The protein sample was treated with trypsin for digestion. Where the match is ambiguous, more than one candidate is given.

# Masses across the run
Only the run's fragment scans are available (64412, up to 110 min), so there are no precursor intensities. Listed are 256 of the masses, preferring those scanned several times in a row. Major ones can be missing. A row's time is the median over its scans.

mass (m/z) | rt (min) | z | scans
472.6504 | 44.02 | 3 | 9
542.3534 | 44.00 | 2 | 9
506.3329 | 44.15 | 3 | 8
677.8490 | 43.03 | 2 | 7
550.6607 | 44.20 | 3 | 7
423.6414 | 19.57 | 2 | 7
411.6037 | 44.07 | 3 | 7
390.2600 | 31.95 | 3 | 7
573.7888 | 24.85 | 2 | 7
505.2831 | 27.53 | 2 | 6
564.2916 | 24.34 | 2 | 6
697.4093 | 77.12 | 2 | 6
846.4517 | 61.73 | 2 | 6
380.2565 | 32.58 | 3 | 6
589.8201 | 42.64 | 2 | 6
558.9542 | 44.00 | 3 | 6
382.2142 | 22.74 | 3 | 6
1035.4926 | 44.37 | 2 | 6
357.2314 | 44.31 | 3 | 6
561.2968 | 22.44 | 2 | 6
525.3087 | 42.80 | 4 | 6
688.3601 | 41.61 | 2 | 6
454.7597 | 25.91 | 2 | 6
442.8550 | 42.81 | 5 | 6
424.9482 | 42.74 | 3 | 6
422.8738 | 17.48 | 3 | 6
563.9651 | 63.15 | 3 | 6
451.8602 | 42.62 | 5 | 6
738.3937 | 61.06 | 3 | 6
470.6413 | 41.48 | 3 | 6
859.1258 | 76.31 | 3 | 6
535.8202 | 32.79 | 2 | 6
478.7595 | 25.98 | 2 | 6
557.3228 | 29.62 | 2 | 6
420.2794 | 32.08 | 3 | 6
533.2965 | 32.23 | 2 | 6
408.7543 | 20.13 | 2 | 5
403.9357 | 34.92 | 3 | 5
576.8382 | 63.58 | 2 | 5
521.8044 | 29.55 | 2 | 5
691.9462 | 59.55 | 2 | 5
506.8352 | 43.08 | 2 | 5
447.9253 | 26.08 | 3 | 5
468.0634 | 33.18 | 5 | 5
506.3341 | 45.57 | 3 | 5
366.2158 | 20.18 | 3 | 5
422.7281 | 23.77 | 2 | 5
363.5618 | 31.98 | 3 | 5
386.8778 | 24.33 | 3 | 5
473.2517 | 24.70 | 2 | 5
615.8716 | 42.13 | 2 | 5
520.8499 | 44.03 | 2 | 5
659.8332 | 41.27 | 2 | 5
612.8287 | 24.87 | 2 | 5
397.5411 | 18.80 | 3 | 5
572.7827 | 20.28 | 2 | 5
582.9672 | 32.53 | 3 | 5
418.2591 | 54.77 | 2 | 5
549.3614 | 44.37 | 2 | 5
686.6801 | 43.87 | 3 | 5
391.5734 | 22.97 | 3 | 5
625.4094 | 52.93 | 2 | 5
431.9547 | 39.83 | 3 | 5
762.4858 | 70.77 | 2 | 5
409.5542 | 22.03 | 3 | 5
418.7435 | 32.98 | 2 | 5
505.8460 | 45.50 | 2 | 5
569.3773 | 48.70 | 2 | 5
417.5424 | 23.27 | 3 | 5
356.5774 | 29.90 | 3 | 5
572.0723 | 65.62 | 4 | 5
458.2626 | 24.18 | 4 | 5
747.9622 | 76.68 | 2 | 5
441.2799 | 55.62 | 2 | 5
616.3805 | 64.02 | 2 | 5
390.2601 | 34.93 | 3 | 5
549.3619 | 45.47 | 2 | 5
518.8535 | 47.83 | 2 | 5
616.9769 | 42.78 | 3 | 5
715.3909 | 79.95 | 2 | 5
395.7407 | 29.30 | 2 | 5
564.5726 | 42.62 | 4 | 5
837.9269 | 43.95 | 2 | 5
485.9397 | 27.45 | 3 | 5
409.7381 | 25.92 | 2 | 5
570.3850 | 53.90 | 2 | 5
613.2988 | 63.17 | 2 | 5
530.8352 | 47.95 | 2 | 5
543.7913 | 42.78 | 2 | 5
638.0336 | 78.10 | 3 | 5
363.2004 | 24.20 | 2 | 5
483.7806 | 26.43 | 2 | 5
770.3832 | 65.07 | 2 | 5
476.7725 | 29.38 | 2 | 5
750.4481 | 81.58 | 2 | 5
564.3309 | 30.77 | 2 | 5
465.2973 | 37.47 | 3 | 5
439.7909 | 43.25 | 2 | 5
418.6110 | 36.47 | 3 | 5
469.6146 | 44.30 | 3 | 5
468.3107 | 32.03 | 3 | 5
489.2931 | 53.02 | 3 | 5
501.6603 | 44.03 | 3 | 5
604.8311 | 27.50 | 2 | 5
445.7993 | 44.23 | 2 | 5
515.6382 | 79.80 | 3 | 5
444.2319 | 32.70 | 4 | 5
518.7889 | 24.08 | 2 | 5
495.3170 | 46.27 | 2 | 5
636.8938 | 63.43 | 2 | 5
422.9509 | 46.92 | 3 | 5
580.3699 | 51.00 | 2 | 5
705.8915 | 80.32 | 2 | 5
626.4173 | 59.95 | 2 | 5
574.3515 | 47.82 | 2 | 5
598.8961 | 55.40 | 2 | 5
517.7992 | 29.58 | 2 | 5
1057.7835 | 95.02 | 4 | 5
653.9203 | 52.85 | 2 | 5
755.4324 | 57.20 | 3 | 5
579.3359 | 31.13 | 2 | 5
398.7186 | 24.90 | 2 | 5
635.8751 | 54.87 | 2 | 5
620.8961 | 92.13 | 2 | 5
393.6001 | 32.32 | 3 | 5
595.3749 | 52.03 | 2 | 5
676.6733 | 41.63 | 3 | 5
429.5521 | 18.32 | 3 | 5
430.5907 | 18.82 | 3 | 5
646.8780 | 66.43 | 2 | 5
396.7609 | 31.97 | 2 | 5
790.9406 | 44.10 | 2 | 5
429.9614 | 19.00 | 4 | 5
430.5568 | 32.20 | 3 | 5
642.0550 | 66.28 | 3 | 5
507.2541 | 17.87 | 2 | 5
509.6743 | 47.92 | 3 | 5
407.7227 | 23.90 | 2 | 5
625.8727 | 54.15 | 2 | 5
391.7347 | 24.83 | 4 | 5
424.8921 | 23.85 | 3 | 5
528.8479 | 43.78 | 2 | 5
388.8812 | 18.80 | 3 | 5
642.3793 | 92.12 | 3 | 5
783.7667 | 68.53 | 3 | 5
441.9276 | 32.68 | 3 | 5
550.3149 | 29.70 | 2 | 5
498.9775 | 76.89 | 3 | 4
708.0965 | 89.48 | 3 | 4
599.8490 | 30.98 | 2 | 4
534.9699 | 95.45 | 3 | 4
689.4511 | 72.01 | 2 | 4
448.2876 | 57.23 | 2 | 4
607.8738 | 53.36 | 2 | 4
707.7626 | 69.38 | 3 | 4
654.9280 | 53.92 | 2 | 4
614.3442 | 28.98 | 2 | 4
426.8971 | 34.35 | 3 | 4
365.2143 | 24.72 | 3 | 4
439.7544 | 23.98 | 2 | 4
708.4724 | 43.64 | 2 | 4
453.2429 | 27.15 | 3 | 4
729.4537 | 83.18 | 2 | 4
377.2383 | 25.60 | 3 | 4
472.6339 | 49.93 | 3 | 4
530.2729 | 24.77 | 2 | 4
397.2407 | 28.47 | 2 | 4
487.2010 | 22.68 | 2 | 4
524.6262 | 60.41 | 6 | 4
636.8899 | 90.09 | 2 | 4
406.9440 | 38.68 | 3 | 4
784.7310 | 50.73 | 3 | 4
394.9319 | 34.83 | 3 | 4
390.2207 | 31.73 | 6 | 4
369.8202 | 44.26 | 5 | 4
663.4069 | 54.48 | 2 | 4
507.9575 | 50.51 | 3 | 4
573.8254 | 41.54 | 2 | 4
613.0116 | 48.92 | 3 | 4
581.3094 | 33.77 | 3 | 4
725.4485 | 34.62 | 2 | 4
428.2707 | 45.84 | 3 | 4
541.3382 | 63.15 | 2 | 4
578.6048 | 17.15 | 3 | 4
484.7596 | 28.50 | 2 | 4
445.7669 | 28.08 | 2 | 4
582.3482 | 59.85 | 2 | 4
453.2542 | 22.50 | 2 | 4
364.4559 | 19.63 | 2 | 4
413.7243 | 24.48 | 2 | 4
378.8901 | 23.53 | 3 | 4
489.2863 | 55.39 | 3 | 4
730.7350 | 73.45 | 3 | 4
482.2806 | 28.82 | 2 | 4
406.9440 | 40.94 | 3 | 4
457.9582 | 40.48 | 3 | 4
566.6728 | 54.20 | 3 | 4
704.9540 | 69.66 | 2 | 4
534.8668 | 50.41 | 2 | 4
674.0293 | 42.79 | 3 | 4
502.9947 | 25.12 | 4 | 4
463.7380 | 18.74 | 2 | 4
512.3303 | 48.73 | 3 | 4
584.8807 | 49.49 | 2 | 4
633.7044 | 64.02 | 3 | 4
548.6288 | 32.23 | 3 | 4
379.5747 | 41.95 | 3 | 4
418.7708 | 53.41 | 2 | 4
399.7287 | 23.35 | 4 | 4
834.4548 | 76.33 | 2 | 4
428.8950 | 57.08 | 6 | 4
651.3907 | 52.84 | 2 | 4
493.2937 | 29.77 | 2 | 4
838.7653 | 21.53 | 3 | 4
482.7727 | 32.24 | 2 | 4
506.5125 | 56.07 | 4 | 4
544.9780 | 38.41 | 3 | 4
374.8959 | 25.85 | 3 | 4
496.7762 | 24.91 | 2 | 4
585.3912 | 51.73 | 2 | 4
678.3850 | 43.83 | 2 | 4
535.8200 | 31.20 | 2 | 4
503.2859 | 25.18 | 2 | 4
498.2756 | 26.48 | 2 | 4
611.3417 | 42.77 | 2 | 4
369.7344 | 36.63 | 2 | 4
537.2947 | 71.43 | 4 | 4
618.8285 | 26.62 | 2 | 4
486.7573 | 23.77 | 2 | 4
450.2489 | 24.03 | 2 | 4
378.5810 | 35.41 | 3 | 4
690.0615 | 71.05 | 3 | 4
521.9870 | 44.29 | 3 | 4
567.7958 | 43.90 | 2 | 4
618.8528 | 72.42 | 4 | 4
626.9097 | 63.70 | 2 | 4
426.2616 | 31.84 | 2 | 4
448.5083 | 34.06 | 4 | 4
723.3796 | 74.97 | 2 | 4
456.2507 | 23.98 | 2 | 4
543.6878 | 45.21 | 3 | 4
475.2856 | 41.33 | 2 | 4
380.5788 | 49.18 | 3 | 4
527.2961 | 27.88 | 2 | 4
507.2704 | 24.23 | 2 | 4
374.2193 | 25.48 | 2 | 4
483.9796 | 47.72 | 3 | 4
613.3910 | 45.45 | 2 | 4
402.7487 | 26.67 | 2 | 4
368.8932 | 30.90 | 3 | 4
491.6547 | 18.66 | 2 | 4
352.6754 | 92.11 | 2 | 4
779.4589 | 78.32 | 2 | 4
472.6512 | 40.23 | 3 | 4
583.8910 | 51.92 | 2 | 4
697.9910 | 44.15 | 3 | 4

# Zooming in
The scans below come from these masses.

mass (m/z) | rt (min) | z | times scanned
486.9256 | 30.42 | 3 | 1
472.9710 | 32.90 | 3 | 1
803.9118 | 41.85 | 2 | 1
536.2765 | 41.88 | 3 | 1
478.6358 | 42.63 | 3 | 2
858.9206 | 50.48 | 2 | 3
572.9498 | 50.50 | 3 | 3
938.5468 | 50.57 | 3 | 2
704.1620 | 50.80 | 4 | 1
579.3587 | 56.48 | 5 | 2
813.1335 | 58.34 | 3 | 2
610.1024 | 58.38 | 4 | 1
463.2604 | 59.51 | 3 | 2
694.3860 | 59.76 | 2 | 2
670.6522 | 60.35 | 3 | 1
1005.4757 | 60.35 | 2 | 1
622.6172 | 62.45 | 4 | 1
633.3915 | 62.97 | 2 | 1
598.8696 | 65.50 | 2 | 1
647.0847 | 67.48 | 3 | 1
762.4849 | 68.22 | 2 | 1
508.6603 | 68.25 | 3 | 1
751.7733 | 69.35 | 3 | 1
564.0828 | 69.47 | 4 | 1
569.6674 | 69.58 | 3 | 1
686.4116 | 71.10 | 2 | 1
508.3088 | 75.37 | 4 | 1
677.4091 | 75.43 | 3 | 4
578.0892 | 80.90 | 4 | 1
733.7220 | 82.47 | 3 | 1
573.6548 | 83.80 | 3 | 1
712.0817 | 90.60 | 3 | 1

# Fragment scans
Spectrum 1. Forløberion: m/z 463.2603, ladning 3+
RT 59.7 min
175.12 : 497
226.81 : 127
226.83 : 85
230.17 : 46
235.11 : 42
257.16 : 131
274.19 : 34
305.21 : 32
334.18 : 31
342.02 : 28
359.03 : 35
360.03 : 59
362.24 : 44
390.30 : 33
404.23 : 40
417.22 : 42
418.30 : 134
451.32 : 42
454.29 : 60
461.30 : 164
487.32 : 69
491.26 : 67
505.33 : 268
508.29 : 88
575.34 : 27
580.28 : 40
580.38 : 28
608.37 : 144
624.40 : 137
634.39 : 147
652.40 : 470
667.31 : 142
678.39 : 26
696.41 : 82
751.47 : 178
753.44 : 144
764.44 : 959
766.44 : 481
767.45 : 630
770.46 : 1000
Fragment ions: 175.12 y1 +R, 417.22 y3 +QN, 580.28 y4 +Y, 667.31 y5 +S, 362.24 b1 +[+304.2071]-G, 461.30 b2 +V, 608.37 b3 +F, 580.38 a3, 305.21 intact tag
Candidates:
- [+304.2071]-GVFISYQNR (99%)

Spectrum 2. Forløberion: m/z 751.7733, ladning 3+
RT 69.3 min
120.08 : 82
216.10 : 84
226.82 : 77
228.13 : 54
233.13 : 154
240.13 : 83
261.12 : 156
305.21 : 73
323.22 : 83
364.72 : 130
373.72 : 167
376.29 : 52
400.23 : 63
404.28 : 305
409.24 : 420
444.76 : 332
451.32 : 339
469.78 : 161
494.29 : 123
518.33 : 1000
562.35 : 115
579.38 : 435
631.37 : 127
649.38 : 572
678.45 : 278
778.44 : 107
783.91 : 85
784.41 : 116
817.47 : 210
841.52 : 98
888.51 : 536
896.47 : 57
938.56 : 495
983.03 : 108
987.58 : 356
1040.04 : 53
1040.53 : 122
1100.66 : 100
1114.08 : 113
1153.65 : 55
Fragment ions: 451.32 y1 +K[+304.2071], 579.38 y2 +Q, 678.45 y3 +V, 841.52 y4 +Y, 938.56 y5 +P, 469.78 y5 2+, 1153.65 y7 +NT, 404.28 b1 +[+304.2071]-V, 649.38 b4 +SGT, 817.47 b6 +PA, 888.51 b7 +A, 987.58 b8 +V, 1100.66 b9 +I, 562.35 y2-NH3, 631.37 b4-H2O, 376.29 a1, 216.10 int. NT, 228.13 int. IN, 233.13 int. PY-CO, 240.13 int. PAA, 261.12 int. PY, 305.21 intact tag
Candidates:
- [+304.2071]-VSGTPAAVINTPYVQK[+304.2071] (99%)

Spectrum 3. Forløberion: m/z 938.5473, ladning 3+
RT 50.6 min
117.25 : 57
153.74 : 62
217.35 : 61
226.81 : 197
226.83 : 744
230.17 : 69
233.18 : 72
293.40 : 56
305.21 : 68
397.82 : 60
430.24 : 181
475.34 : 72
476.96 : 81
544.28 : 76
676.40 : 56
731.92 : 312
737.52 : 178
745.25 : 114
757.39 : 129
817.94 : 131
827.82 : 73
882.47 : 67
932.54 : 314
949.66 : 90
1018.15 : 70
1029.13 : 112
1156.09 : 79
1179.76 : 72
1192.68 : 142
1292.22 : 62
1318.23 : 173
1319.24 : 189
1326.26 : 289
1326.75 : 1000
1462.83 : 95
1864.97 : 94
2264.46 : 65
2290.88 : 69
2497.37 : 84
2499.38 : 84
Fragment ions: 430.24 y4, 544.28 y5 +N, 757.39 y7 +VN, 1462.83 y11, 731.92 y11 2+, 817.94 y13 2+ +GD, 882.47 y14 2+ +E, 1864.97 y15 +T, 737.52 b1 +[+304.2071]-K[+304.2071], 949.66 b3 +IV, 475.34 b3 2+, 1179.76 b5 +TE, 676.40 b7 2+ +GD, 1029.13 b11 2+, 1192.68 b14 2+ +VNN, 932.54 precursor-H2O 3+, 305.21 intact tag
Candidates:
- [+304.2071]-K[+304.2071]IVTEGDK[+304.2071]SSVVNNPTGR (90%)

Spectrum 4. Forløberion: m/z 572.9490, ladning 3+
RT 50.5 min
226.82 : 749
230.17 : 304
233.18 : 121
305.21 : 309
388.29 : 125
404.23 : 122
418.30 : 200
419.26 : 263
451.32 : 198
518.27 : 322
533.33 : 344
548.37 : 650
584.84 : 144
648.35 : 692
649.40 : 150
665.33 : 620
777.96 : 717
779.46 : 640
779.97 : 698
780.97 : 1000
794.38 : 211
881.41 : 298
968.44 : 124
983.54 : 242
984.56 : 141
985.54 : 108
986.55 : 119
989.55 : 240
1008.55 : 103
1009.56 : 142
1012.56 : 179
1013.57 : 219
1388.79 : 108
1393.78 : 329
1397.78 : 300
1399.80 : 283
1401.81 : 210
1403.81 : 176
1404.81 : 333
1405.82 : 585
Fragment ions: 404.23 y3 +TQR, 518.27 y4 +N, 665.33 y5 +F, 794.38 y6 +E, 881.41 y7 +S, 968.44 y8 +S, 418.30 b1 +[+304.2071]-L, 533.33 b2 +D, 648.35 b3 +D, 305.21 intact tag
Candidates:
- [+304.2071]-LDDTSSEFNTQR (99%)

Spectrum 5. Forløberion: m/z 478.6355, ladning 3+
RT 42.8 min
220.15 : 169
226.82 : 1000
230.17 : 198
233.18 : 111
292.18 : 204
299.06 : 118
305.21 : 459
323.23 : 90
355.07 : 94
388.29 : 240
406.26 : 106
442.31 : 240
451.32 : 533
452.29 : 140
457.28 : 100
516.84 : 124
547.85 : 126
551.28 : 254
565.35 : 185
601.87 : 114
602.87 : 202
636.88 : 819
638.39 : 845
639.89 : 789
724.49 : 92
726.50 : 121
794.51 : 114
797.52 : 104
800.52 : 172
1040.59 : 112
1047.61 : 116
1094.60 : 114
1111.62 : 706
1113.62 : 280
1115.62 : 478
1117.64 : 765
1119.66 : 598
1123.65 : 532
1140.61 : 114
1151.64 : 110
Fragment ions: none made
Candidates: unidentified

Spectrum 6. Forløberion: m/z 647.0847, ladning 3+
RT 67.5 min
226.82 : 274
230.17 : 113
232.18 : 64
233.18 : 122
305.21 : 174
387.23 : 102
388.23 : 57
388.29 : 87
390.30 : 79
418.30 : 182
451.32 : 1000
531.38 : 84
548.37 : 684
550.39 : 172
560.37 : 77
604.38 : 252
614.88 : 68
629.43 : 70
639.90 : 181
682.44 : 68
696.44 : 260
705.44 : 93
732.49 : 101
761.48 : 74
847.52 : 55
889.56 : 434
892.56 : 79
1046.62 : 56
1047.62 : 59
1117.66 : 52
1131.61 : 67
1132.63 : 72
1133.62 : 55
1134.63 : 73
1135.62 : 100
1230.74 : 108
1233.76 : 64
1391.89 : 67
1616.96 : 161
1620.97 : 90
Fragment ions: 451.32 y1 +K[+304.2071], 548.37 y2 +P, 732.49 y4 +AL, 847.52 y5 +D, 761.48 y8 2+ +LEK[+304.2071], 418.30 b1 +[+304.2071]-I, 531.38 b2 +L, 604.38 b5 2+ +EK[+304.2071]D, 639.90 b6 2+ +A, 696.44 b7 2+ +L, 390.30 a1, 305.21 intact tag
Candidates:
- [+304.2071]-ILEK[+304.2071]DALPK[+304.2071] (99%)

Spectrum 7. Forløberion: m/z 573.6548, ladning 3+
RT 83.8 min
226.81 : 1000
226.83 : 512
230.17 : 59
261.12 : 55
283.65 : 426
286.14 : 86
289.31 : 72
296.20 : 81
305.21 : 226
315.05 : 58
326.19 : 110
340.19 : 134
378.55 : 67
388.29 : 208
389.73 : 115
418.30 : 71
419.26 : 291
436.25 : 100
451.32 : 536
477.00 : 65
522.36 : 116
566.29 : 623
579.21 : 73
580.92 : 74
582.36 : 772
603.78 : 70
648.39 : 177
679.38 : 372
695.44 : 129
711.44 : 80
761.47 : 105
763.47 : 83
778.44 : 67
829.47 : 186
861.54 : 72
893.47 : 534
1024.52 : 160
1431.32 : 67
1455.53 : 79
Fragment ions: 451.32 y1 +K[+304.2071], 582.36 y2 +M, 695.44 y3 +I, 419.26 b1 +[+304.2071]-N, 566.29 b2 +M[+15.9949], 679.38 b3 +L, 778.44 b4 +V, 893.47 b5 +D, 1024.52 b6 +M, 829.47 b5-CH4SO, 305.21 intact tag
Candidates:
- [+304.2071]-NM[+15.9949]LVDMIMK[+304.2071] (99%)

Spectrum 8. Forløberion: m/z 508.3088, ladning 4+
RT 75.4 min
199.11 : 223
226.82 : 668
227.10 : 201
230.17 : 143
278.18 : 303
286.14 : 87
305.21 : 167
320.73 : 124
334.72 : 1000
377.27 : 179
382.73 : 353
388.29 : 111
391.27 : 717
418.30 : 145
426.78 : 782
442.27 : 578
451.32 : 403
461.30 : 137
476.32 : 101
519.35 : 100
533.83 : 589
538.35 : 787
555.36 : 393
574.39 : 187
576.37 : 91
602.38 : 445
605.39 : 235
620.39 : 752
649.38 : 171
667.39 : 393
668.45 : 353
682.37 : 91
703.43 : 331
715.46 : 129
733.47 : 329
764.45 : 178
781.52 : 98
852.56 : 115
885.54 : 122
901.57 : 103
Fragment ions: 451.32 y1 +K[+304.2071], 538.35 y2 +S, 667.39 y3 +E, 764.45 y4 +P, 382.73 y4 2+, 442.27 b1 +[+304.2071]-H, 555.36 b2 +I, 278.18 b2 2+, 668.45 b3 +L, 334.72 b3 2+, 781.52 b4 +I, 391.27 b4 2+, 852.56 b5 +A, 426.78 b5 2+, 476.32 b6 2+ +V, 533.83 b7 2+ +D, 649.38 y3-H2O, 199.11 int. PE-CO, 227.10 int. PE, 286.14 int. AVD, 305.21 intact tag
Candidates:
- [+304.2071]-HILIAVDLSPESK[+304.2071] (99%)

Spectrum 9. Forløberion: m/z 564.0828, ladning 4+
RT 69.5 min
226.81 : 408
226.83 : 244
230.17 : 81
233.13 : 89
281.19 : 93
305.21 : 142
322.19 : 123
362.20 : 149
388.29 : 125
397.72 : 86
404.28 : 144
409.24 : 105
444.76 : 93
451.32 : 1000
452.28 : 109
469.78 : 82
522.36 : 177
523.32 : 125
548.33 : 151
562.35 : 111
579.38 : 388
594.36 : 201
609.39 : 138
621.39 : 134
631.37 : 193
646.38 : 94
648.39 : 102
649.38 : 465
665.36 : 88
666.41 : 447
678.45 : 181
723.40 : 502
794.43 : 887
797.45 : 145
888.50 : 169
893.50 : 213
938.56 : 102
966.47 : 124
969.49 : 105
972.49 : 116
Same neutral mass as scan 2, at another charge and at about the same time. Shared peaks include that scan's b1, b4, b7, y1, y2, y3, y5 and y5 2+.
Fragment ions: 451.32 y1 +K[+304.2071], 579.38 y2 +Q, 678.45 y3 +V, 938.56 y5 +PY, 469.78 y5 2+, 404.28 b1 +[+304.2071]-V, 548.33 b3 +SG, 649.38 b4 +T, 888.50 b7 +PAA, 562.35 y2-NH3, 631.37 b4-H2O, 621.39 a4, 452.28 int. PAAVI, 305.21 intact tag
Candidates:
- [+304.2071]-VSGTPAAVINTPYVQK[+304.2071] (99%)

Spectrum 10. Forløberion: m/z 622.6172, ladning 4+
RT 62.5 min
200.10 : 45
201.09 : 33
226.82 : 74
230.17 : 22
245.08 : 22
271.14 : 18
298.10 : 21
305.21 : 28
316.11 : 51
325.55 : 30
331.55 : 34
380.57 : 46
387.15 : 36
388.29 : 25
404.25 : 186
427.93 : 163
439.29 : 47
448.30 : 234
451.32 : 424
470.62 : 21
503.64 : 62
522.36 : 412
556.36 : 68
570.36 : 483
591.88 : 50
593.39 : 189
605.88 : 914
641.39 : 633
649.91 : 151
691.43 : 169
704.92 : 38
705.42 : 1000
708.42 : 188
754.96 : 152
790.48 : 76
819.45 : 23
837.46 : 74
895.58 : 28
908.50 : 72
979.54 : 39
Fragment ions: 451.32 y1 +K[+304.2071], 522.36 y2 +A, 593.39 y3 +A, 708.42 y4 +D, 837.46 y5 +E, 908.50 y6 +A, 979.54 y7 +A, 895.58 b3 +[+304.2071]-K[+304.2071]GT, 448.30 b3 2+, 570.36 b5 2+ +PF, 605.88 b6 2+ +A, 641.39 b7 2+ +A, 705.42 b8 2+ +Q, 754.96 b9 2+ +V, 790.48 b10 2+ +A, 819.45 y5-H2O, 439.29 b3-H2O 2+, 200.10 int. AQ, 201.09 int. AE, 245.08 int. ED, 271.14 int. AAQ, 298.10 int. AED-H2O, 316.11 int. AED, 387.15 int. AAED, 305.21 intact tag
Candidates:
- [+304.2071]-K[+304.2071]GTPFAAQVAAEDAAK[+304.2071] (99%)

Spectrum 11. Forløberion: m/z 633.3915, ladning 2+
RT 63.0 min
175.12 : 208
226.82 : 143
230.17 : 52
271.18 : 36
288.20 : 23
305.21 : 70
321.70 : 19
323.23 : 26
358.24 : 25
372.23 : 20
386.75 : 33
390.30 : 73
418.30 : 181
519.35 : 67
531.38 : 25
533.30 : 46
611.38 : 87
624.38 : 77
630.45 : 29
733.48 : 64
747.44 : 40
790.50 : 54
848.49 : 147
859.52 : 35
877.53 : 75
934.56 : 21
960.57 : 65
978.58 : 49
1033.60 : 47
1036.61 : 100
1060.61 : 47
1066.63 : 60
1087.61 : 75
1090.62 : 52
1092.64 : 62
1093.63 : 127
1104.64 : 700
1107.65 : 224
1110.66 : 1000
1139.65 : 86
Fragment ions: 175.12 y1 +R, 288.20 y2 +L, 533.30 y5 +GST, 747.44 y7 +LT, 848.49 y8 +T, 418.30 b1 +[+304.2071]-L, 519.35 b2 +T, 733.48 b4 +LT, 790.50 b5 +G, 877.53 b6 +S, 978.58 b7 +T, 271.18 y2-NH3, 372.23 y3-NH3, 859.52 b6-H2O, 960.57 b7-H2O, 390.30 a1, 624.38 precursor-H2O 2+, 305.21 intact tag
Candidates:
- [+304.2071]-LTLTGSTLR (95%)

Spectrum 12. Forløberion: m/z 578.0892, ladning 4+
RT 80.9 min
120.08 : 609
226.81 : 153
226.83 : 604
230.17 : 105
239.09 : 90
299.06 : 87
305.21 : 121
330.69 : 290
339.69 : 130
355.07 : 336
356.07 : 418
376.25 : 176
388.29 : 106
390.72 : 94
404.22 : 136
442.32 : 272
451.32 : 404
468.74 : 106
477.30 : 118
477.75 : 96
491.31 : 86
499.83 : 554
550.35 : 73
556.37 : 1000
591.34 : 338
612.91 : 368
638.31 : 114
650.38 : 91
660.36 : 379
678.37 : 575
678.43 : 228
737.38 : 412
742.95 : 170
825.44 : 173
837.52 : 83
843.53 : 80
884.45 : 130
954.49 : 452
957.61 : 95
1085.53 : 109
Fragment ions: 451.32 y1 +K[+304.2071], 442.32 y2 2+ +K[+304.2071], 499.83 y3 2+ +D, 556.37 y4 2+ +L, 612.91 y5 2+ +L, 678.43 y6 2+ +M, 742.95 y7 2+ +E, 376.25 b1 +[+304.2071]-A, 477.30 b2 +T, 591.34 b3 +N, 678.37 b4 +S, 825.44 b5 +F, 954.49 b6 +E, 1085.53 b7 +M, 491.31 y3-NH3 2+, 660.36 b4-H2O, 650.38 a4, 120.08 immonium F, 305.21 intact tag
Candidates:
- [+304.2071]-ATNSFEMLLDK[+304.2071]K[+304.2071] (75%)
- [+304.2071]-ATNSFEMILDK[+304.2071]K[+304.2071] (25%)
Mass alone cannot separate the I and L versions.

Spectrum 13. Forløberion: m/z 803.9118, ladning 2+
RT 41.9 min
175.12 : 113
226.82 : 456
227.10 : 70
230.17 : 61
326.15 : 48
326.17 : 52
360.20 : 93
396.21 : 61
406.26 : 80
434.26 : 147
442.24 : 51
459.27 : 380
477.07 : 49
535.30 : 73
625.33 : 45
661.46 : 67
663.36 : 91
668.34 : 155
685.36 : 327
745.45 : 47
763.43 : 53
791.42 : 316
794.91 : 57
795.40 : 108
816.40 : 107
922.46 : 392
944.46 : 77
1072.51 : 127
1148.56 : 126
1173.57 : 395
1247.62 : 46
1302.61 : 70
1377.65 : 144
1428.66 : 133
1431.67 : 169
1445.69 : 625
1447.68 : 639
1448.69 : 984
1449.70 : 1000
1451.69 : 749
Fragment ions: 175.12 y1 +R, 360.20 y3 +GQ, 459.27 y4 +V, 685.36 y6 +PE, 816.40 y7 +M, 944.46 y8 +Q, 1072.51 y9 +Q, 1173.57 y10 +T, 434.26 b1 +[+304.2071]-E, 535.30 b2 +T, 663.36 b3 +Q, 791.42 b4 +Q, 922.46 b5 +M, 1148.56 b7 +PE, 1247.62 b8 +V, 442.24 y4-NH3, 668.34 y6-NH3, 406.26 a1, 763.43 a4, 794.91 precursor-H2O 2+, 795.40 precursor-NH3 2+, 326.17 int. PEV
Candidates:
- [+304.2071]-ETQQMPEVGQR (99%)

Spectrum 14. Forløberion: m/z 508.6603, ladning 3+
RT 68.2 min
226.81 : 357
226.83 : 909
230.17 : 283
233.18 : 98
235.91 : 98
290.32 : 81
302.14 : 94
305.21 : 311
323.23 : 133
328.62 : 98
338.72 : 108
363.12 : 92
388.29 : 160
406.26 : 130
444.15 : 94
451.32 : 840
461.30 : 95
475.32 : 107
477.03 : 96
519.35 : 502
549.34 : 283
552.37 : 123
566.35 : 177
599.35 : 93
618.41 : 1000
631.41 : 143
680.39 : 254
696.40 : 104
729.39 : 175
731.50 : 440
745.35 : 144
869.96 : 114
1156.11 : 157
Fragment ions: 451.32 y1 +K[+304.2071], 566.35 y2 +D, 680.39 y3 +N, 406.26 b1 +[+304.2071]-T, 519.35 b2 +I, 618.41 b3 +V, 731.50 b4 +I, 305.21 intact tag
Candidates:
- [+304.2071]-TIVIINDK[+304.2071] (99%)

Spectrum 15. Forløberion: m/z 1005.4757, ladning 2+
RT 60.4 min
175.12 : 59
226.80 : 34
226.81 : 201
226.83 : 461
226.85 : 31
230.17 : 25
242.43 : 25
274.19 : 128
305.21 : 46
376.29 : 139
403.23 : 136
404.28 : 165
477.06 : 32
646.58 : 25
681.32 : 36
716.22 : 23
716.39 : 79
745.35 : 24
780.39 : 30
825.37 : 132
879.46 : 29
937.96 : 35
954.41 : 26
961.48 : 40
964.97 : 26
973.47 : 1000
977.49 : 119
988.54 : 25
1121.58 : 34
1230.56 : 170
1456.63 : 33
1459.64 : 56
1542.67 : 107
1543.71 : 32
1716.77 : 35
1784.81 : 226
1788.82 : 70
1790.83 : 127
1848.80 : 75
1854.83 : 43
Fragment ions: 175.12 y1 +R, 274.19 y2 +V, 403.23 y3 +E, 681.32 y5 +YD, 825.37 y7 +GS, 954.41 y8 +E, 1230.56 y10 +YL, 1459.64 y12 +ND, 404.28 b1 +[+304.2071]-V, 780.39 b4 +M[+15.9949]ND, 1542.67 y13-CH4SO, 716.39 b4-CH4SO, 879.46 b5-CH4SO, 1121.58 b7-CH4SO, 376.29 a1, 973.47 precursor-CH4SO 2+, 305.21 intact tag
Candidates:
- [+304.2071]-VM[+15.9949]NDYLEGSYDEVR (99%)

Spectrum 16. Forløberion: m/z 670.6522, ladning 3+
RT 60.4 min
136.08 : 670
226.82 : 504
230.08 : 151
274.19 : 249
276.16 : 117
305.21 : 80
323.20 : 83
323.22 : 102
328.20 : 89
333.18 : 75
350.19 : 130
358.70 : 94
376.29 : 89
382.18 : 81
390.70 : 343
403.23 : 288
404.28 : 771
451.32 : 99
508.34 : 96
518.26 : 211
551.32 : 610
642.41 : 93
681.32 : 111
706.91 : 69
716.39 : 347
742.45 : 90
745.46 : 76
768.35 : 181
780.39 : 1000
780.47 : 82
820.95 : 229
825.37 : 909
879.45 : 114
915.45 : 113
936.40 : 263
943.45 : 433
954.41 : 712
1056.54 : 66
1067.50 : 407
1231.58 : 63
Same neutral mass as scan 15, at another charge and at about the same time. The peaks in common include scan 15's b1, b4, y2, y3, y5, y7 and y8.
Fragment ions: 274.19 y2 +VR, 403.23 y3 +E, 518.26 y4 +D, 681.32 y5 +Y, 768.35 y6 +S, 825.37 y7 +G, 954.41 y8 +E, 1067.50 y9 +L, 404.28 b1 +[+304.2071]-V, 551.32 b2 +M[+15.9949], 780.39 b4 +ND, 943.45 b5 +Y, 1056.54 b6 +L, 936.40 y8-H2O, 716.39 b4-CH4SO, 879.45 b5-CH4SO, 376.29 a1, 915.45 a5, 230.08 int. ND, 136.08 immonium Y, 305.21 intact tag
Candidates:
- [+304.2071]-VM[+15.9949]NDYLEGSYDEVR (99%)

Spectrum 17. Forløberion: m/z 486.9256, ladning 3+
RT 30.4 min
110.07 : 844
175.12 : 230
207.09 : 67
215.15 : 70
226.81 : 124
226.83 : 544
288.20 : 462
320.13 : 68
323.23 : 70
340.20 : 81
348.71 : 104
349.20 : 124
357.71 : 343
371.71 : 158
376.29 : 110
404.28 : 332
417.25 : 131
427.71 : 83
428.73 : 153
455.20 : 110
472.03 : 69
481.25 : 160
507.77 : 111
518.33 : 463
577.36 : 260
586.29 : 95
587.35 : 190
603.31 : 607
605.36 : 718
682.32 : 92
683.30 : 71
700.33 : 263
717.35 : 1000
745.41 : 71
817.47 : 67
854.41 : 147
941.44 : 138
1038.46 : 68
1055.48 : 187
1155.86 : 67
Fragment ions: 175.12 y1 +R, 288.20 y2 +L, 417.25 y3 +E, 603.31 y5 +GE, 717.35 y6 +N, 854.41 y7 +H, 427.71 y7 2+, 941.44 y8 +S, 1055.48 y9 +N, 404.28 b1 +[+304.2071]-V, 518.33 b2 +N, 605.36 b3 +S, 371.71 b4 2+ +H, 428.73 b5 2+ +N, 586.29 b8 2+ +GEE, 700.33 y6-NH3, 1038.46 y9-NH3, 587.35 b3-H2O, 376.29 a1, 577.36 a3, 481.25 precursor-NH3 3+, 110.07 immonium H
Candidates:
- [+304.2071]-VNSHNGEELR (99%)

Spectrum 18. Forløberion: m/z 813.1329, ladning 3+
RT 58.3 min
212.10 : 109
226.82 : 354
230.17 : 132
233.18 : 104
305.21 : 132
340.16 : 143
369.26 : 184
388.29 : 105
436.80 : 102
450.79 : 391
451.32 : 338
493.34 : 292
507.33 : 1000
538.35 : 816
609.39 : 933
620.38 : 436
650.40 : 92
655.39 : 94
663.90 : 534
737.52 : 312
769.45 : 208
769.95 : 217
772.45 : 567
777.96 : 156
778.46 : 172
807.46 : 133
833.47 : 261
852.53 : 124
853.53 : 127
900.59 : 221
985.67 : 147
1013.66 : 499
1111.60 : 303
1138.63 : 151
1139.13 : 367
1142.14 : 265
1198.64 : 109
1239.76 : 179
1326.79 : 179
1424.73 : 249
Fragment ions: 451.32 y1 +K[+304.2071], 538.35 y2 +S, 609.39 y3 +A, 772.45 y4 +Y, 1111.60 y7 +PNQ, 1198.64 y8 +S, 1424.73 y10 +PE, 737.52 b1 +[+304.2071]-K[+304.2071], 369.26 b1 2+, 450.79 b2 2+ +Y, 1013.66 b3 +L, 507.33 b3 2+, 1239.76 b5 +PE, 620.38 b5 2+, 1326.79 b6 +S, 663.90 b6 2+, 769.45 b8 2+ +PN, 833.47 b9 2+ +Q, 655.39 b6-NH3 2+, 985.67 a3, 807.46 precursor-NH3 3+, 212.10 int. PN, 340.16 int. PNQ, 305.21 intact tag, 769.95 b8 2+ isotope
Candidates:
- [+304.2071]-K[+304.2071]YLPESPNQYASK[+304.2071] (99%)

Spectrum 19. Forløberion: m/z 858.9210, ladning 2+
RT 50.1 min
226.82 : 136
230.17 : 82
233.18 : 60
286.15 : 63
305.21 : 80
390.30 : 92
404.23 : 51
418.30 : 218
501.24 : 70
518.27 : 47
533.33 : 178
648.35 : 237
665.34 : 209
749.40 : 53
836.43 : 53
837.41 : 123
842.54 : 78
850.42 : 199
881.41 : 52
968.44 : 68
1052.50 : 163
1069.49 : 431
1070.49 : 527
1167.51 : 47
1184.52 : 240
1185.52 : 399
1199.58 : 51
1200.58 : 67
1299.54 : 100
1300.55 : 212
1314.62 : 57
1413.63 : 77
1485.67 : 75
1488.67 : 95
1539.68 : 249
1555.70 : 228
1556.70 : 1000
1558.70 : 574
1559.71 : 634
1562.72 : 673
The same neutral mass as scan 4, in a different charge state and at about the same time. Recurring here: that scan's b1, b2, b3, y3, y4, y5, y7 and y8.
Fragment ions: 404.23 y3 +TQR, 518.27 y4 +N, 665.34 y5 +F, 881.41 y7 +SE, 968.44 y8 +S, 1069.49 y9 +T, 1184.52 y10 +D, 1299.54 y11 +D, 418.30 b1 +[+304.2071]-L, 533.33 b2 +D, 648.35 b3 +D, 749.40 b4 +T, 836.43 b5 +S, 1052.50 b7 +SE, 1199.58 b8 +F, 286.15 y2-NH3, 501.24 y4-NH3, 390.30 a1, 305.21 intact tag, 1070.49 y9 isotope, 1200.58 b8 isotope
Candidates:
- [+304.2071]-LDDTSSEFNTQR (99%)

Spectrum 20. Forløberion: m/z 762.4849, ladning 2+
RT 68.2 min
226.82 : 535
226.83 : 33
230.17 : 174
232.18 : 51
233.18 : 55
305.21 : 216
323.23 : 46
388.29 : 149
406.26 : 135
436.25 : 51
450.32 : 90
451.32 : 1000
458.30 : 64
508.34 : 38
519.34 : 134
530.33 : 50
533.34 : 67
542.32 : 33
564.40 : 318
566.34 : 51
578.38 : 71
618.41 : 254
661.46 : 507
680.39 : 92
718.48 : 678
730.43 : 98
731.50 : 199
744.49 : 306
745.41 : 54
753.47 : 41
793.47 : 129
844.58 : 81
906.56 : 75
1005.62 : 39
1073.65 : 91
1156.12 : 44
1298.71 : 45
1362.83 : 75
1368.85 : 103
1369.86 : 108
The same neutral mass as scan 14, at another charge and at about the same time. Recurring here: scan 14's b1, b2, b3, b4, y1, y2 and y3.
Fragment ions: 451.32 y1 +K[+304.2071], 566.34 y2 +D, 680.39 y3 +N, 793.47 y4 +I, 906.56 y5 +I, 1005.62 y6 +V, 406.26 b1 +[+304.2071]-T, 519.34 b2 +I, 618.41 b3 +V, 731.50 b4 +I, 844.58 b5 +I, 1073.65 b7 +ND, 305.21 intact tag
Candidates:
- [+304.2071]-TIVIINDK[+304.2071] (99%)

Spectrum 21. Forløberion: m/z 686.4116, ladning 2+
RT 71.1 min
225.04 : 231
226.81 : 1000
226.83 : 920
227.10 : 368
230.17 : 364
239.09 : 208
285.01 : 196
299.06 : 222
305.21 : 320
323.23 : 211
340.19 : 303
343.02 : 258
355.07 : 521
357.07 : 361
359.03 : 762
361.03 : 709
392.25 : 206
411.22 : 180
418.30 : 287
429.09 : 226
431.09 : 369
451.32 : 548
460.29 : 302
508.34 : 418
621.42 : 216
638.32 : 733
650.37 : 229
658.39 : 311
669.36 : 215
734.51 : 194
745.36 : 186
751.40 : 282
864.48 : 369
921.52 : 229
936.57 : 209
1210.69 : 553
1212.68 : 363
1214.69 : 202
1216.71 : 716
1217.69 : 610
Fragment ions: 451.32 y1 +K[+304.2071], 508.34 y2 +G, 621.42 y3 +L, 734.51 y4 +L, 936.57 y6 +SD, 638.32 b3 +[+304.2071]-MSD, 751.40 b4 +L, 864.48 b5 +L, 921.52 b6 +G, 305.21 intact tag
Candidates:
- [+304.2071]-MSDLLGK[+304.2071] (90%)

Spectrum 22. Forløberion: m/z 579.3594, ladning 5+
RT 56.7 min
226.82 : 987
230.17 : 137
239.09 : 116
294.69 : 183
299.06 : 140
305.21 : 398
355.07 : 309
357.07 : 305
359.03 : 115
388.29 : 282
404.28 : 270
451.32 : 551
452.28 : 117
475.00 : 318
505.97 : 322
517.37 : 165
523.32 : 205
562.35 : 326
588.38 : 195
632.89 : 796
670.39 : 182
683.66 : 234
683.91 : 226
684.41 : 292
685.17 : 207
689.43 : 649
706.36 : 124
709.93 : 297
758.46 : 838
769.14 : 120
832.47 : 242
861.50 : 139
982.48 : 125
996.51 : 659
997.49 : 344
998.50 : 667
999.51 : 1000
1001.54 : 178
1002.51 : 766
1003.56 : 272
Fragment ions: 451.32 y1 +K[+304.2071], 588.38 y2 +H, 294.69 y2 2+, 689.43 y3 +T, 709.93 y7 2+, 758.46 y8 2+ +P, 505.97 y8 3+, 404.28 b1 +[+304.2071]-V, 517.37 b2 +I, 832.47 b5 +AED, 632.89 b6 2+ +K[+304.2071], 769.14 b13 3+, 305.21 intact tag
Candidates:
- [+304.2071]-VIAEDK[+304.2071]LPPK[+304.2071]EATHK[+304.2071] (99%)

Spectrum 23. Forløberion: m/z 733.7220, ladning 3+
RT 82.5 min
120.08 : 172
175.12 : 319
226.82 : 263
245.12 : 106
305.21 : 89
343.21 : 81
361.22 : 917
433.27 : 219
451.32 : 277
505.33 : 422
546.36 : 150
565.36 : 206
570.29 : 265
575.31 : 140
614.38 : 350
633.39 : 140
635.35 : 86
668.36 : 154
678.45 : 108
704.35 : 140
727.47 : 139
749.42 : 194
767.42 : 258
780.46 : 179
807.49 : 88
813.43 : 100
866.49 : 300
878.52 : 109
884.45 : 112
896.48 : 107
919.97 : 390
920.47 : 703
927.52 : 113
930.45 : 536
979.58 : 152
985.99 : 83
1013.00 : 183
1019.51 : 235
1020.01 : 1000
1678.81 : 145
Fragment ions: 175.12 y1 +R, 361.22 y3 +VS, 575.31 y5 +VD, 704.35 y6 +E, 930.45 y8 +PE, 433.27 b1 +[+304.2071]-Q, 546.36 b2 +L, 633.39 b3 +S, 780.46 b4 +F, 927.52 b5 +F, 635.35 b7 2+ +WR, 919.97 b12 2+, 245.12 y2-NH3, 343.21 y3-H2O, 120.08 immonium F, 305.21 intact tag, 920.47 b12 2+ isotope
Candidates:
- [+304.2071]-QLSFFWRPEEVDVSR (99%)
Another precursor seems to contribute: [+304.2071]-TVPM[+15.9949]FNEALAELNK[+304.2071], charge 3, m/z 734.41; its peaks: 451.32 y1, 505.33 b2, 565.36 y2, 678.45 y3, 749.42 b4, 807.49 y4, 878.52 y5, 896.48 b5

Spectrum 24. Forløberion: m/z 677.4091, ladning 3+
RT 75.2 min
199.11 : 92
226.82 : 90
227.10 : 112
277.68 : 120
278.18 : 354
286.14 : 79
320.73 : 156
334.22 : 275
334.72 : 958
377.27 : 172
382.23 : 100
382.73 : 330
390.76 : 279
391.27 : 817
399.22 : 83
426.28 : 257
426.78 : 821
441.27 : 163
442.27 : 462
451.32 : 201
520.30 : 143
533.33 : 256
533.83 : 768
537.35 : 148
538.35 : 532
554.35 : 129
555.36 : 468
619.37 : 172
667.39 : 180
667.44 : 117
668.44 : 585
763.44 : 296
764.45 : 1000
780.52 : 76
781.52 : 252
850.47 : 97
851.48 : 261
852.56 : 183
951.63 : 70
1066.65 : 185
The same neutral mass as scan 8, at another charge and at about the same time. Shared peaks include scan 8's b5, b5 2+, b7 2+, y1, y2, y3, y4 and y4 2+.
Fragment ions: 451.32 y1 +K[+304.2071], 538.35 y2 +S, 667.39 y3 +E, 764.45 y4 +P, 382.73 y4 2+, 851.48 y5 +S, 442.27 b1 +[+304.2071]-H, 555.36 b2 +I, 278.18 b2 2+, 668.44 b3 +L, 334.72 b3 2+, 781.52 b4 +I, 391.27 b4 2+, 852.56 b5 +A, 426.78 b5 2+, 951.63 b6 +V, 1066.65 b7 +D, 533.83 b7 2+, 537.35 b2-H2O, 199.11 int. PE-CO, 227.10 int. PE, 286.14 int. AVD, 399.22 int. IAVD
Candidates:
- [+304.2071]-HILIAVDLSPESK[+304.2071] (99%)

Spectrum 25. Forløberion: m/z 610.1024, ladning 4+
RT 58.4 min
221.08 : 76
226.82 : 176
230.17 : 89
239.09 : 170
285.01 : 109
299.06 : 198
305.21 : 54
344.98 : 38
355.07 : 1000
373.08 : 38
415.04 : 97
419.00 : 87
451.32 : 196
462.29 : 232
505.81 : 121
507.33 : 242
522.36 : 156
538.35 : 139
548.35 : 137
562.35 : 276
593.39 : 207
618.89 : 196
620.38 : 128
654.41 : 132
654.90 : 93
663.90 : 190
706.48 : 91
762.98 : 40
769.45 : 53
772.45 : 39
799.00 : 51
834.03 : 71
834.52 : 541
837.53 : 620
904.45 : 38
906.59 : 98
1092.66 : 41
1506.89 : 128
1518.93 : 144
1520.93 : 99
Same neutral mass as scan 18, in a different charge state and at about the same time. The peaks in common include that scan's b3 2+, b5 2+, b6 2+, b8 2+, y1, y2 and y4.
Fragment ions: 451.32 y1 +K[+304.2071], 538.35 y2 +S, 772.45 y4 +YA, 507.33 b3 2+ +[+304.2071]-K[+304.2071]YL, 620.38 b5 2+ +PE, 663.90 b6 2+ +S, 769.45 b8 2+ +PN, 654.90 b6-H2O 2+, 305.21 intact tag
Candidates:
- [+304.2071]-K[+304.2071]YLPESPNQYASK[+304.2071] (99%)
Another precursor seems to contribute: [+304.2071]-K[+304.2071]ADSLIAAK[+304.2071], charge 3, m/z 610.39; its peaks: 522.36 y2, 593.39 y3, 706.48 y4, 906.59 y6, 1092.66 y8

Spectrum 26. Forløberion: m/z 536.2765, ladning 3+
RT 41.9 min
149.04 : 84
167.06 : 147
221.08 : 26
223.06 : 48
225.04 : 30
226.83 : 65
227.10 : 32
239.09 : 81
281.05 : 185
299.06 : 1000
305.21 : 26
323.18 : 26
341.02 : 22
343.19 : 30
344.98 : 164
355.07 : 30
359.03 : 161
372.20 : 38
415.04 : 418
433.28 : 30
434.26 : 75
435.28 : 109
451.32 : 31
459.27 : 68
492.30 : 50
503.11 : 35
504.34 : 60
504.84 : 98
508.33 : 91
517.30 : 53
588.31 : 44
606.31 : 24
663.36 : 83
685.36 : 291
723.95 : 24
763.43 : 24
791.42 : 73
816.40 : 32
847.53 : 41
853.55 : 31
Same neutral mass as scan 13, in a different charge state and at about the same time. The peaks in common include scan 13's b1, b3, b4, y4, y6 and y7.
Fragment ions: 459.27 y4, 588.31 y5 +E, 685.36 y6 +P, 343.19 y6 2+, 816.40 y7 +M, 434.26 b1 +[+304.2071]-E, 663.36 b3 +TQ, 791.42 b4 +Q, 517.30 b2-H2O, 763.43 a4, 305.21 intact tag
Candidates:
- [+304.2071]-ETQQMPEVGQR (99%)

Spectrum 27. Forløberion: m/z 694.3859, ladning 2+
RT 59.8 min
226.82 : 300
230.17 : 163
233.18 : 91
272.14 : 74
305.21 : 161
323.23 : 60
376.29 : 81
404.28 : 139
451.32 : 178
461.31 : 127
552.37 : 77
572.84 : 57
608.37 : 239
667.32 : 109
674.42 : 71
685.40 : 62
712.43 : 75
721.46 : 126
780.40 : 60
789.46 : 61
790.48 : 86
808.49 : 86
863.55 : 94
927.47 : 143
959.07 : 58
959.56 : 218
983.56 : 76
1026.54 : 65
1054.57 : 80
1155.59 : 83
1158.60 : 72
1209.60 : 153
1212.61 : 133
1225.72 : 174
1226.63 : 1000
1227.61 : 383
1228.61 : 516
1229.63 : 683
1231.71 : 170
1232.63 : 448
Same neutral mass as scan 1, in a different charge state and at about the same time. The peaks in common include that scan's b2, b3 and y5.
Fragment ions: 667.32 y5, 780.40 y6 +I, 927.47 y7 +F, 1026.54 y8 +V, 461.31 b2 +[+304.2071]-GV, 608.37 b3 +F, 721.46 b4 +I, 808.49 b5 +S, 272.14 y2-NH3, 790.48 b5-H2O, 305.21 intact tag
Candidates:
- [+304.2071]-GVFISYQNR (99%)

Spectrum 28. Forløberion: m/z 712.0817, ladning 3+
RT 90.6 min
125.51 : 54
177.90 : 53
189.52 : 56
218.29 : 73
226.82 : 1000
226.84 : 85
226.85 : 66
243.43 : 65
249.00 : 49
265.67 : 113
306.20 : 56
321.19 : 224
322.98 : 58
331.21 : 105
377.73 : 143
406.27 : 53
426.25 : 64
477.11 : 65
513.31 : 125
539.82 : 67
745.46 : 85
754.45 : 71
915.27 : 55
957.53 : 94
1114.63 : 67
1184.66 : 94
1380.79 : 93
Fragment ions: 331.21 y3 +GVR, 957.53 y9, 1184.66 y12 +AGV, 1380.79 y14 +PV, 513.31 b2 +[+304.2071]-AH, 321.19 b3 2+ +Q, 754.45 b4 +L, 377.73 b4 2+, 426.25 b5 2+ +P, 539.82 b8 2+ +VAG
Candidates:
- [+304.2071]-AHQLPVAGVVEAVIDGVR (90%)

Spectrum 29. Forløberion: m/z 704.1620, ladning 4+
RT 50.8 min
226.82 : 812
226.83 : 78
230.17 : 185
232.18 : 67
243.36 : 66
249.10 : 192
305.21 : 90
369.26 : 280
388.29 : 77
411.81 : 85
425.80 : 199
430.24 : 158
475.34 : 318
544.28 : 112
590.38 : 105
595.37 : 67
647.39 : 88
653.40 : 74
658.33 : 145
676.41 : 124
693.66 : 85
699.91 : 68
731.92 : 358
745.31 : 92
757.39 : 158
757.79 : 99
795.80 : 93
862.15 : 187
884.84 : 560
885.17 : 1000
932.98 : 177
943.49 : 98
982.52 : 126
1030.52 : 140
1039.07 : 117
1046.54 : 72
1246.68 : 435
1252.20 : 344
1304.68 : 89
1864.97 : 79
Same neutral mass as scan 3, at another charge and at about the same time. Shared peaks include scan 3's b3 2+, b7 2+, y4, y5, y7, y11 2+ and y15.
Fragment ions: 430.24 y4, 544.28 y5 +N, 658.33 y6 +N, 757.39 y7 +V, 943.49 y9 +SV, 1030.52 y10 +S, 731.92 y11 2+ +K[+304.2071], 1864.97 y15, 932.98 y15 2+, 982.52 y16 2+ +V, 1039.07 y17 2+ +I, 369.26 b1 2+ +[+304.2071]-K[+304.2071], 425.80 b2 2+ +I, 475.34 b3 2+ +V, 590.38 b5 2+ +TE, 676.41 b7 2+ +GD, 595.37 b8 3+ +K[+304.2071], 653.40 b10 3+ +SS, 305.21 intact tag
Candidates:
- [+304.2071]-K[+304.2071]IVTEGDK[+304.2071]SSVVNNPTGR (99%)

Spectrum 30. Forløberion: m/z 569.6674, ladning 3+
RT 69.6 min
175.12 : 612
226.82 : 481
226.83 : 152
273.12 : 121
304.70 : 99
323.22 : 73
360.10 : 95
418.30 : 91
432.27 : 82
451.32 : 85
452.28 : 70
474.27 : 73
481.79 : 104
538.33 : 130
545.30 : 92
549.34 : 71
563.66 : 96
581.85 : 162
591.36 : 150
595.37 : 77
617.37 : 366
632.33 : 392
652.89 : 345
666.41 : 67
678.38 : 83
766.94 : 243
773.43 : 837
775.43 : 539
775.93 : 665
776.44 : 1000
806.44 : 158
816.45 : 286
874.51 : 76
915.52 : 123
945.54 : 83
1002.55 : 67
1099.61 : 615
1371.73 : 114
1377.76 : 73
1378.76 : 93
Fragment ions: 175.12 y1 +R, 474.27 y4 +ALD, 545.30 y5 +A, 632.33 y6 +S, 816.45 y8 +AI, 915.52 y9 +V, 1002.55 y10 +S, 1099.61 y11 +P, 452.28 b1 +[+304.2071]-F, 304.70 b2 2+ +R, 481.79 b6 2+, 538.33 b7 2+ +I, 581.85 b8 2+ +S, 617.37 b9 2+ +A, 652.89 b10 2+ +A, 766.94 b12 2+ +LD, 273.12 y2-NH3, 591.36 b2-NH3, 775.43 b4-NH3, 874.51 b5-NH3, 945.54 b6-NH3, 563.66 precursor-H2O 3+
Candidates:
- [+304.2071]-FRPSVAISAALDR (99%)

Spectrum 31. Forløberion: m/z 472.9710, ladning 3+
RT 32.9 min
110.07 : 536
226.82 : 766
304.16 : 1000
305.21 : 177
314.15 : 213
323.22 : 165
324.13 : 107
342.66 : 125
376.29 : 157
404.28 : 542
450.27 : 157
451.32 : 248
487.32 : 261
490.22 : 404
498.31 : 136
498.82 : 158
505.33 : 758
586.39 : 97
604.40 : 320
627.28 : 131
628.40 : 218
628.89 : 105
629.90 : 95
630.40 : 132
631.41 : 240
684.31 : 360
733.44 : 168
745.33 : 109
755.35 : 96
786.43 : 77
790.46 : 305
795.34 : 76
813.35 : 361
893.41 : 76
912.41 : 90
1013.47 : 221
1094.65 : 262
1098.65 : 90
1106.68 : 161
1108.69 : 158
Fragment ions: none made
Candidates: unknown
Several fragments fit a peptide of similar m/z: [+304.2071]-VTVEGHADER, charge 3, m/z 472.92; its peaks: 304.16 y2, 490.22 y4, 505.33 b2, 604.40 b3, 627.28 y5, 684.31 y6, 733.44 b4, 790.46 b5, 813.35 y7, 912.41 y8, 1013.47 y9

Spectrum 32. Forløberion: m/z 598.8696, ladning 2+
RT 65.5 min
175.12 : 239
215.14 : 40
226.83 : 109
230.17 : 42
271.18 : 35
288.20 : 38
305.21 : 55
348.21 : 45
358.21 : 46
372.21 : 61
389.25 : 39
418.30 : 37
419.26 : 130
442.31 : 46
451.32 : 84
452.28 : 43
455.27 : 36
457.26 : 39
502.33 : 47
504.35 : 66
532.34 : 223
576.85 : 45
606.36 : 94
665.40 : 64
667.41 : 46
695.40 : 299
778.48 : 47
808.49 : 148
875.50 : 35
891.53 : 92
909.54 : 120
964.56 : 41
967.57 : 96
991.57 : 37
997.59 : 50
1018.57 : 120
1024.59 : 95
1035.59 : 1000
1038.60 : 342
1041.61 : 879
Fragment ions: 175.12 y1 +R, 288.20 y2 +I, 389.25 y3 +T, 502.33 y4 +I, 665.40 y5 +Y, 778.48 y6 +I, 419.26 b1 +[+304.2071]-N, 532.34 b2 +I, 695.40 b3 +Y, 808.49 b4 +I, 909.54 b5 +T, 271.18 y2-NH3, 891.53 b5-H2O, 504.35 a2, 667.41 a3, 305.21 intact tag
Candidates:
- [+304.2071]-NIYITIR (99%)

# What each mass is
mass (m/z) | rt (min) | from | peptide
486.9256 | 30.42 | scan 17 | [+304.2071]-VNSHNGEELR
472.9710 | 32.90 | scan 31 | unlabelled
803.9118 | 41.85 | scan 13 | [+304.2071]-ETQQMPEVGQR
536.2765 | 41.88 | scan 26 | [+304.2071]-ETQQMPEVGQR
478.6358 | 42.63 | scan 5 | unlabelled
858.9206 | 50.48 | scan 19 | [+304.2071]-LDDTSSEFNTQR
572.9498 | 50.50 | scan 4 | [+304.2071]-LDDTSSEFNTQR
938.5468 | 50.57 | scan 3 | [+304.2071]-K[+304.2071]IVTEGDK[+304.2071]SSVVNNPTGR
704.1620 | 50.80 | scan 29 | [+304.2071]-K[+304.2071]IVTEGDK[+304.2071]SSVVNNPTGR
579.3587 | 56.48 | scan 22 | [+304.2071]-VIAEDK[+304.2071]LPPK[+304.2071]EATHK[+304.2071]
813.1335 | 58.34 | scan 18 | [+304.2071]-K[+304.2071]YLPESPNQYASK[+304.2071]
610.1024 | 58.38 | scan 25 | [+304.2071]-K[+304.2071]YLPESPNQYASK[+304.2071]
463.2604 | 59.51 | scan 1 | [+304.2071]-GVFISYQNR
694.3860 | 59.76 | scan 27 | [+304.2071]-GVFISYQNR
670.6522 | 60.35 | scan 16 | [+304.2071]-VM[+15.9949]NDYLEGSYDEVR
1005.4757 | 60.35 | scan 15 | [+304.2071]-VM[+15.9949]NDYLEGSYDEVR
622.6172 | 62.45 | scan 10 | [+304.2071]-K[+304.2071]GTPFAAQVAAEDAAK[+304.2071]
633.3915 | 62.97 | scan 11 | [+304.2071]-LTLTGSTLR
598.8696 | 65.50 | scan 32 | [+304.2071]-NIYITIR
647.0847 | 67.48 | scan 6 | [+304.2071]-ILEK[+304.2071]DALPK[+304.2071]
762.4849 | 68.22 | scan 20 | [+304.2071]-TIVIINDK[+304.2071]
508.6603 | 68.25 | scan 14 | [+304.2071]-TIVIINDK[+304.2071]
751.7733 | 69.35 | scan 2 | [+304.2071]-VSGTPAAVINTPYVQK[+304.2071]
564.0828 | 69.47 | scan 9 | [+304.2071]-VSGTPAAVINTPYVQK[+304.2071]
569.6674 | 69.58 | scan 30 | [+304.2071]-FRPSVAISAALDR
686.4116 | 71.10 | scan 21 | [+304.2071]-MSDLLGK[+304.2071]
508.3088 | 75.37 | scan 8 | [+304.2071]-HILIAVDLSPESK[+304.2071]
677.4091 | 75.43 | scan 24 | [+304.2071]-HILIAVDLSPESK[+304.2071]
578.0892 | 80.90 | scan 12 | [+304.2071]-ATNSFEMLLDK[+304.2071]K[+304.2071] (I or L uncertain)
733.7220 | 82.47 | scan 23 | [+304.2071]-QLSFFWRPEEVDVSR
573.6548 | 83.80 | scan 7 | [+304.2071]-NM[+15.9949]LVDMIMK[+304.2071]
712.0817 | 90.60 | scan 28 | [+304.2071]-AHQLPVAGVVEAVIDGVR